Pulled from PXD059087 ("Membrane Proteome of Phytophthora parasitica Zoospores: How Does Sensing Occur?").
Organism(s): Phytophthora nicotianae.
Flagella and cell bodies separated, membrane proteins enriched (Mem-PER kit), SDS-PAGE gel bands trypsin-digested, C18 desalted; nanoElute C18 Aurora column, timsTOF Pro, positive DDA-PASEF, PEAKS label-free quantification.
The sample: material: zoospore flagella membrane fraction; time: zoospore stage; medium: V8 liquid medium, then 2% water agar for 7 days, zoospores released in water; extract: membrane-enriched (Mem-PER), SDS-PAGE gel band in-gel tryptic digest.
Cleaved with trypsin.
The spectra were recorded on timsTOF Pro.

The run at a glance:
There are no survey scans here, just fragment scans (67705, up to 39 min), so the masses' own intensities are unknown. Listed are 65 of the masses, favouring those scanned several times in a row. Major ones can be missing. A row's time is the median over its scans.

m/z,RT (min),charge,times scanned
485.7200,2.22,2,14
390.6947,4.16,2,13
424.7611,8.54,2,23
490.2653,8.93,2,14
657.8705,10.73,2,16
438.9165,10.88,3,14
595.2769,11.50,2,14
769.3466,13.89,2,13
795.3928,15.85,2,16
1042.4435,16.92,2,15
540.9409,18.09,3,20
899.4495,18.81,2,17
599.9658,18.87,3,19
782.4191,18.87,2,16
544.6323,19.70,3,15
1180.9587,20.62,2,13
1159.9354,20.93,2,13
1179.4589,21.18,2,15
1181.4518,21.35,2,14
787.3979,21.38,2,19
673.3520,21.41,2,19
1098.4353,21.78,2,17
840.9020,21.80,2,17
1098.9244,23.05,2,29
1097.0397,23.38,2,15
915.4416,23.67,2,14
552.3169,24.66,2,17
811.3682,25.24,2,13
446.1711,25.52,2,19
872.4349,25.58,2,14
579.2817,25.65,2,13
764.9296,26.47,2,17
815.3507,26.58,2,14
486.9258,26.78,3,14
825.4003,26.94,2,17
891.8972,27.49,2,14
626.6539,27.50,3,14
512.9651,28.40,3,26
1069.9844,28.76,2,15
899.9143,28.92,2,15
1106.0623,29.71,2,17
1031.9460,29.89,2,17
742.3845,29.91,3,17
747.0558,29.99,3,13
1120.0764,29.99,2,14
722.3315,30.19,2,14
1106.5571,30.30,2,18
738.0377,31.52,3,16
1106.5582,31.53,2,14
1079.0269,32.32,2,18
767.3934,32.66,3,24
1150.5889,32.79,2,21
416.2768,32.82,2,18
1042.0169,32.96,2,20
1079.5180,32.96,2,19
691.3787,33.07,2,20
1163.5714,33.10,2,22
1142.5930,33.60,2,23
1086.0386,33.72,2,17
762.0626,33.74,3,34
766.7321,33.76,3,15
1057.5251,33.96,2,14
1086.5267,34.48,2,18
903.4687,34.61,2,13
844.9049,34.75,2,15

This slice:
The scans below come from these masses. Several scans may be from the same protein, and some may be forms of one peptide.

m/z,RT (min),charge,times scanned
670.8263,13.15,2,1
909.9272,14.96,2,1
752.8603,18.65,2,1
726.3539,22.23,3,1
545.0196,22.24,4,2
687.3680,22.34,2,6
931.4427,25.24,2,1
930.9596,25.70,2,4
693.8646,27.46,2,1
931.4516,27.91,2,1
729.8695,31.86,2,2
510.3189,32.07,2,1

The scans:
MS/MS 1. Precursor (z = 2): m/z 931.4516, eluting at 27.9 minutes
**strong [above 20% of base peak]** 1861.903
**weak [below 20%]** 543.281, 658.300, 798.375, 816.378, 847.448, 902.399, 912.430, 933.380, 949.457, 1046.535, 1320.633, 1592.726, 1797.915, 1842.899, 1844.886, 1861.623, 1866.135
Leading candidate: IGVSN(+0.98)ADSAPPEVNSFTR
Posterior probability: 85%
Source protein: Uncharacterized protein (L916_17305, W2I605)
Explained peaks: precursor (1861.903) | y9 (1046.535) | b9 (816.378) | b9-H2O (798.375) | b6 (543.281) | b7 (658.300) | y15 (1592.726)

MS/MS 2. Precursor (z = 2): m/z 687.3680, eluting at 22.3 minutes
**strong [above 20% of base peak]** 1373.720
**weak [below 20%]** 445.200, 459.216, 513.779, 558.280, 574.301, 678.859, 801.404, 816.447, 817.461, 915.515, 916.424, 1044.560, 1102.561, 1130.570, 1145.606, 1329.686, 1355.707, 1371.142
Leading candidate: DITEVKDDLTPK
Posterior probability: 99%
Source protein: a variant or close relative of Uncharacterized protein (L916_17305, W2I605)
Explained peaks: precursor (1373.720) | y10 (1145.606) | y7 (816.447) | y9 (1044.560) | y8 (915.515) | precursor-NH3++ (678.859) | b10 (1130.570) | b8 (916.424) | b7 (801.404) | b4 (459.216) | y9-H2O++ (513.779) | b5 (558.280) | a10 (1102.561)

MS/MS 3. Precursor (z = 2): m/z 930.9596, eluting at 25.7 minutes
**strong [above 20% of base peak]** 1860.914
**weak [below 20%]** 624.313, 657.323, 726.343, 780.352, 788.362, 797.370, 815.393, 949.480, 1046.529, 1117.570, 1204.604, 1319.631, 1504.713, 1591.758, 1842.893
Compared with scan 1, the neutral mass is about 0.98 Da lighter. Shared peaks include that scan's y9. Moved by the same mass: scan 1's b7 to 657.323, b9 to 815.393, y15 to 1591.758.
Leading candidate: IGVSNADSAPPEVNSFTR
Posterior probability: 90%
Source protein: Uncharacterized protein (L916_17305, W2I605)
Explained peaks: precursor (1860.914) | y9 (1046.529) | b9 (815.393) | b7 (657.323) | y10 (1117.570) | y12 (1319.631) | y5 (624.313) | y8 (949.480) | b8-H2O (726.343) | y15 (1591.758) | y11 (1204.604) | y14 (1504.713)

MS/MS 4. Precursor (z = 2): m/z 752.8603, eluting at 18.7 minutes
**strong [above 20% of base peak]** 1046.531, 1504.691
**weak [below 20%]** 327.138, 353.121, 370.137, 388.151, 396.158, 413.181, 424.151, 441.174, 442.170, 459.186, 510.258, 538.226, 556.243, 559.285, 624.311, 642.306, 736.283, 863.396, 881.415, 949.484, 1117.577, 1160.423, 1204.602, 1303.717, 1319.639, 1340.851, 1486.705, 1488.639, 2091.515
Against scan 3, this peptide measures about 356.20 Da lighter. Recurring here: that scan's y5, y8, y9, y10, y11 and y12. Shifted by that mass: that scan's b9 to 459.186 (b5 here).
Leading candidate: NADSAPPEVNSFTR
Posterior probability: 99%
Source protein: Uncharacterized protein (L916_17305, W2I605)
Explained peaks: y9 (1046.531) | b5 (459.186) | y12 (1319.639) | b5-H2O (441.174) | y8 (949.484) | y10 (1117.577) | y11 (1204.602) | b6-H2O (538.226) | b4 (388.151) | b4-H2O (370.137) | b9-H2O (863.396) | y5 (624.311) | y4 (510.258) | b6 (556.243) | b9 (881.415) | y10++ (559.285)

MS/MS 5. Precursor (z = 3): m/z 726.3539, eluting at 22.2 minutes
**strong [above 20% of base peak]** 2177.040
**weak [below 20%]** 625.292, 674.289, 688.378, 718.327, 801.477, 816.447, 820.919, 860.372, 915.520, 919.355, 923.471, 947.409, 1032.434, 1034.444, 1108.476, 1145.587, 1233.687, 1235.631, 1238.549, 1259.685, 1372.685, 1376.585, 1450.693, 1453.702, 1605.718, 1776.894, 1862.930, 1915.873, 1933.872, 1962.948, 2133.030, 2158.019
Relative to scan 2, the neutral mass is about 803.32 Da heavier. Recurring here: that scan's y7, y8 and y10. Shifted by that mass: that scan's b10 to 1933.872 (b17 here).
Leading candidate: (+42.01)-GDVSHHEDITEVKDDLTPK
Posterior probability: 90%
Source protein: a variant or close relative of Uncharacterized protein (L916_17305, W2I605)
Explained peaks: precursor (2177.040) | b17 (1933.872) | y17 (1962.948) | b9 (1032.434) | y15 (1776.894) | b15++ (860.372) | y10 (1145.587) | y7 (816.447) | b17-H2O (1915.873) | y8 (915.520) | b8 (919.355)

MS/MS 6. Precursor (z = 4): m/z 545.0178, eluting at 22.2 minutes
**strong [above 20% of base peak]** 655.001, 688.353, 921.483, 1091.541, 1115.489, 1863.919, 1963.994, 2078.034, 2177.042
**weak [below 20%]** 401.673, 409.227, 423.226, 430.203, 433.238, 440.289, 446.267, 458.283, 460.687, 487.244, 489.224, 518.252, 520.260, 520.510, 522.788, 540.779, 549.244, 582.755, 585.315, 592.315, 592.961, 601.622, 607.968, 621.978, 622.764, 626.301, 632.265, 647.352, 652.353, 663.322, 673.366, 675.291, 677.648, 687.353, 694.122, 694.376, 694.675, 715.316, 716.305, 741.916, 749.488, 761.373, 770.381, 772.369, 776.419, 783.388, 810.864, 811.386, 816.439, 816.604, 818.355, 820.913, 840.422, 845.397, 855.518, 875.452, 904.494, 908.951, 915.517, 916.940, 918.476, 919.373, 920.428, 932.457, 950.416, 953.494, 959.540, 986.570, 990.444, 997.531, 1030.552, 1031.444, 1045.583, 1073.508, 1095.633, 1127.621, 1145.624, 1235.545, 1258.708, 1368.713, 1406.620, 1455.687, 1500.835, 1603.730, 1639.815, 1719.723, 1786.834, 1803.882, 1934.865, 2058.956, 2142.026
Relative to scan 2, this peptide measures about 803.32 Da heavier. The peaks in common include scan 2's y7, y8 and y10. Moved by the same mass: that scan's b8 to 1719.723 (b15 here).
Leading candidate: (+42.01)-GDVSHHEDITEVKDDLTPK
Posterior probability: 99%
Source protein: a variant or close relative of Uncharacterized protein (L916_17305, W2I605)
Explained peaks: precursor (2177.042) | y16 (1863.919) | y18 (2078.034) | y6 (688.353) | y17+++ (655.001) | b10-H2O (1115.489) | y14 (1639.815) | y7 (816.439) | b15 (1719.723) | y10 (1145.624) | y18++++ (520.260) | y16+++ (621.978) | b11-H2O++ (622.764) | y11 (1258.708) | y12++ (687.353) | y8 (915.517) | y9++ (522.788) | y15+++ (592.961) | b6 (675.291) | y4-H2O (440.289) | y18++++ 13C (520.510) | b18+++ (677.648) | y16++ (932.457)

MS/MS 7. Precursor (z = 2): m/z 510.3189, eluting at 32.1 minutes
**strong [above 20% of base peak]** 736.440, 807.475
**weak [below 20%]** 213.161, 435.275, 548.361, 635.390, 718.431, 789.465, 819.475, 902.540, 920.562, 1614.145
Leading candidate: VLATSILFR
Posterior probability: 99%
Source protein: Uncharacterized protein (L916_17305, W2I605)
Explained peaks: y7 (807.475) | y6 (736.440) | y5 (635.390) | y7-H2O (789.465) | y8 (920.562) | y3 (435.275) | y4 (548.361) | y8-H2O (902.540) | b2 (213.161) | y6-H2O (718.431)

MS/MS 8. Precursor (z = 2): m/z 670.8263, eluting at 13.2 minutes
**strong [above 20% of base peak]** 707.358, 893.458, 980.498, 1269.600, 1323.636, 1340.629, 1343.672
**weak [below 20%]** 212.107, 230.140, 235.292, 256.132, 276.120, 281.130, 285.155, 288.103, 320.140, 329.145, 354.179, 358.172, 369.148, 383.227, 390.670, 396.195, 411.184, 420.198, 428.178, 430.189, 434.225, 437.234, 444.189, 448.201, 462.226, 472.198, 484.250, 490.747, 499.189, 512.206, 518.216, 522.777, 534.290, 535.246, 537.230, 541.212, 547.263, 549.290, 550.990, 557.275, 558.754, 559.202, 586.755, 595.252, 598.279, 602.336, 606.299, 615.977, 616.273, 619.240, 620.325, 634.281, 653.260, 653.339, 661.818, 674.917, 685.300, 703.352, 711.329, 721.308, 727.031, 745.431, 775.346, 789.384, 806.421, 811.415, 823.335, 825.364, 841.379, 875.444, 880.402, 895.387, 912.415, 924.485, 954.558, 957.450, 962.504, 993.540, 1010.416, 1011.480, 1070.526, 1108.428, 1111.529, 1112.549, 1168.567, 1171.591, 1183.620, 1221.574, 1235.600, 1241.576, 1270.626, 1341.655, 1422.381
Leading candidate: ATGMSSVSASDVTK
Posterior probability: 99%
Source protein: Uncharacterized protein (L916_17305, W2I605)
Explained peaks: y10 (980.498) | precursor (1340.629) | y7 (707.358) | y9 (893.458) | y13 (1269.600) | y12 (1168.567) | y6 (620.325) | y8 (806.421) | precursor-H2O++ (661.818) | y5 (549.290) | b7 (634.281) | b7-H2O (616.273) | y11 (1111.529) | y8-NH3 (789.384) | b8 (721.308) | y10++ (490.747) | y11-H2O++ (547.263) | b3-H2O (212.107) | y7++ (354.179) | y9-H2O (875.444)

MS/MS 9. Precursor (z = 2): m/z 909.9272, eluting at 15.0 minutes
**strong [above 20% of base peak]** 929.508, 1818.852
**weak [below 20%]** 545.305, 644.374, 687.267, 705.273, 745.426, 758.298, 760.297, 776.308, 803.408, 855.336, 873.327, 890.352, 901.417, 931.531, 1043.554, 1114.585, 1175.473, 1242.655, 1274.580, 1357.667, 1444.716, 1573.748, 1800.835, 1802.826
Leading candidate: GSTESDGAANPSTVELQR
Posterior probability: 99%
Source protein: Dynein heavy chain, cytoplasmic (L917_11449, W2KZ87)
Explained peaks: precursor (1818.852) | y8 (929.508) | b10 (890.352) | y9 (1043.554) | b9 (776.308) | y10 (1114.585) | y4 (545.305) | y5 (644.374) | y14 (1444.716) | b8 (705.273) | b9-H2O (758.298) | b8-H2O (687.267) | y12 (1242.655) | b10-NH3 (873.327) | precursor-NH3++ (901.417) | b13 (1175.473) | y15 (1573.748) | y6 (745.426) | y13 (1357.667)

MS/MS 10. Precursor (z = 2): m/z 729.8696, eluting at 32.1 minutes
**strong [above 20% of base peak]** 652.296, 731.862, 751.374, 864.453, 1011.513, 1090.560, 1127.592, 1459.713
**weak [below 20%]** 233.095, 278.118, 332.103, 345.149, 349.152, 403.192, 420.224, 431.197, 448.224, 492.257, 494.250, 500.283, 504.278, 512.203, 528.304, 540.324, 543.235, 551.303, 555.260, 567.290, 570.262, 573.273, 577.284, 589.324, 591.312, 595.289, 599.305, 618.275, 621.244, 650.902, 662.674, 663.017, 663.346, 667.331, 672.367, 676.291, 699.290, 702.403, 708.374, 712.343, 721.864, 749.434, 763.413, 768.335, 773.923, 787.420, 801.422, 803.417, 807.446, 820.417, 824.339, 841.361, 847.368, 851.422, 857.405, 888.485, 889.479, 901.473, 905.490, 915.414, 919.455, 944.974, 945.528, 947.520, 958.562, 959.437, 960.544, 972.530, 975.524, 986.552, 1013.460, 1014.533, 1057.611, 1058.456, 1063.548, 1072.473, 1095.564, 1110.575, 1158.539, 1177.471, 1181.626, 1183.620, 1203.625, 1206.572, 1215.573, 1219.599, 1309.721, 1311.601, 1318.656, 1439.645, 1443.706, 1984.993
Leading candidate: YNAVFLVC(+57.02)GM(+15.99)LR
Posterior probability: 99%
Source protein: Uncharacterized protein (L916_17305, W2I605)
Explained peaks: y8 (1011.513) | y7 (864.453) | y5 (652.296) | b3 (349.152) | y8-CH4SO (947.520) | y9 (1110.575) | b2 (278.118) | a4 (420.224) | b4 (448.224) | y10 (1181.626) | y4 (492.257) | b5 (595.289) | b6 (708.374) | b5-H2O (577.284) | y10++ (591.312) | b4-NH3 (431.197) | b7 (807.446)

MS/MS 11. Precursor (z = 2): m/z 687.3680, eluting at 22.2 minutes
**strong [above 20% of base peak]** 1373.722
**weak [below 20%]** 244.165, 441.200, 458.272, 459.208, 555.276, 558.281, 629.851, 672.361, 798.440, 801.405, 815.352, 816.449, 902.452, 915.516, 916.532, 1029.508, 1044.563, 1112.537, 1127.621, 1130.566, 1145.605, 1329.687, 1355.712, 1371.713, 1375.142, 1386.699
Same precursor as scan 2 and at about the same time. Recurring here: scan 2's b4, b5, b7, b10, y7, y8, y9 and y10.
Leading candidate: DITEVKDDLTPK
Posterior probability: 99%
Source protein: a variant or close relative of Uncharacterized protein (L916_17305, W2I605)
Explained peaks: precursor (1373.722) | y10 (1145.605) | y7 (816.449) | y8 (915.516) | b10 (1130.566) | y9 (1044.563) | b4 (459.208) | b10-H2O (1112.537) | b7 (801.405) | b5 (558.281) | y11++ (629.851) | y2 (244.165) | b4-H2O (441.200) | b9 (1029.508) | y7-H2O (798.440)

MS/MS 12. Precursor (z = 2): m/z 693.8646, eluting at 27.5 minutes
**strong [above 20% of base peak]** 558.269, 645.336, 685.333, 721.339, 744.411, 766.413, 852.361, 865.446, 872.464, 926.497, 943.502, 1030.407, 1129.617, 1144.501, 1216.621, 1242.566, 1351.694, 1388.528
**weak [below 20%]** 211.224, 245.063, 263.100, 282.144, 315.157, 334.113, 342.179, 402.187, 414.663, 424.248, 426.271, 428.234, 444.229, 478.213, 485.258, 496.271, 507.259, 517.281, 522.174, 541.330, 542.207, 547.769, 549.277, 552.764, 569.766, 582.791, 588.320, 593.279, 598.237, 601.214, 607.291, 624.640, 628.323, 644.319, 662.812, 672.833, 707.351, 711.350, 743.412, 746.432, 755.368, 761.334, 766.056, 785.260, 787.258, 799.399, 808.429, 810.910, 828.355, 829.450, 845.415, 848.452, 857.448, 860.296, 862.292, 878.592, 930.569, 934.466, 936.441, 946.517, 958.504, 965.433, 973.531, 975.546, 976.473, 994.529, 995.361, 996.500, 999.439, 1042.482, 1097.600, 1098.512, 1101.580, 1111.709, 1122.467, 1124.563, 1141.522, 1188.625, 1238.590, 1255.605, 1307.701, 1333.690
Leading candidate: GISWAQVGANVER
Posterior probability: 99%
Source protein: Dynein heavy chain, cytoplasmic (L917_11449, W2KZ87)
Explained peaks: y6 (645.336) | y8 (872.464) | y7 (744.411) | y9 (943.502) | y11 (1216.621) | y9-NH3 (926.497) | y5 (588.320) | y6-NH3 (628.323) | int. WAQV (485.258) | y4 (517.281) | b4 (444.229) | int. VGAN (342.179) | b8 (799.399)

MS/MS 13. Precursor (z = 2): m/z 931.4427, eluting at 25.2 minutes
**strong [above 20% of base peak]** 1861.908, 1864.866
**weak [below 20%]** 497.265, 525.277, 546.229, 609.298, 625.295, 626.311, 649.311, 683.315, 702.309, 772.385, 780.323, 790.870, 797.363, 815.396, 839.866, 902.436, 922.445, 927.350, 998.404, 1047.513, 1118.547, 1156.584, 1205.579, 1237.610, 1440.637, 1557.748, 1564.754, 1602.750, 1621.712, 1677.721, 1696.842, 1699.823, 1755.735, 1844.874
Compared with scan 3, this peptide measures about 0.97 Da heavier. Recurring here: that scan's b9. Moved by the same mass: scan 3's y9 to 1047.513, y10 to 1118.547, y11 to 1205.579.
Leading candidate: IGVSNADSAPPEVN(+0.98)SFTR
Posterior probability: 55%
Source protein: Uncharacterized protein (L916_17305, W2I605), if the peptide is right
Explained peaks: precursor (1861.908) | y9 (1047.513) | b9 (815.396) | b13 (1237.610) | y10 (1118.547) | y5 (625.295) | precursor-H2O++ (922.445) | y11 (1205.579)

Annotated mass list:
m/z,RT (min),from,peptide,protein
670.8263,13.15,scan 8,ATGMSSVSASDVTK,Uncharacterized protein (W2I605)
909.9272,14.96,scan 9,GSTESDGAANPSTVELQR,"Dynein heavy chain, cytoplasmic (W2KZ87)"
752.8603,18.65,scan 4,NADSAPPEVNSFTR,Uncharacterized protein (W2I605)
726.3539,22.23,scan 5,(+42.01)-GDVSHHEDITEVKDDLTPK,a variant or close relative of Uncharacterized protein (W2I605)
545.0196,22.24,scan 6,(+42.01)-GDVSHHEDITEVKDDLTPK,a variant or close relative of Uncharacterized protein (W2I605)
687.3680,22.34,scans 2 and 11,DITEVKDDLTPK,a variant or close relative of Uncharacterized protein (W2I605)
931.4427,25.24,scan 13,IGVSNADSAPPEVN(+0.98)SFTR (uncertain),"Uncharacterized protein (W2I605), if the peptide is right"
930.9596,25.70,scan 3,IGVSNADSAPPEVNSFTR,Uncharacterized protein (W2I605)
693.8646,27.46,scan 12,GISWAQVGANVER,"Dynein heavy chain, cytoplasmic (W2KZ87)"
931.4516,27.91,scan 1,IGVSN(+0.98)ADSAPPEVNSFTR,Uncharacterized protein (W2I605)
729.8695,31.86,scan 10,YNAVFLVC(+57.02)GM(+15.99)LR,Uncharacterized protein (W2I605)
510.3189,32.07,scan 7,VLATSILFR,Uncharacterized protein (W2I605)

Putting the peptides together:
- Scans 1, 2, 3, 4, 5, 6, 7, 8, 10 and 11: 7 peptides of Uncharacterized protein (L916_17305, W2I605) or of its close relatives. Scan 13 may belong here too.
- Scans 9 and 12: 2 peptides of Dynein heavy chain, cytoplasmic (L917_11449, W2KZ87). These scans cover residues 59-76 and 1349-1361 of its 4751 residues.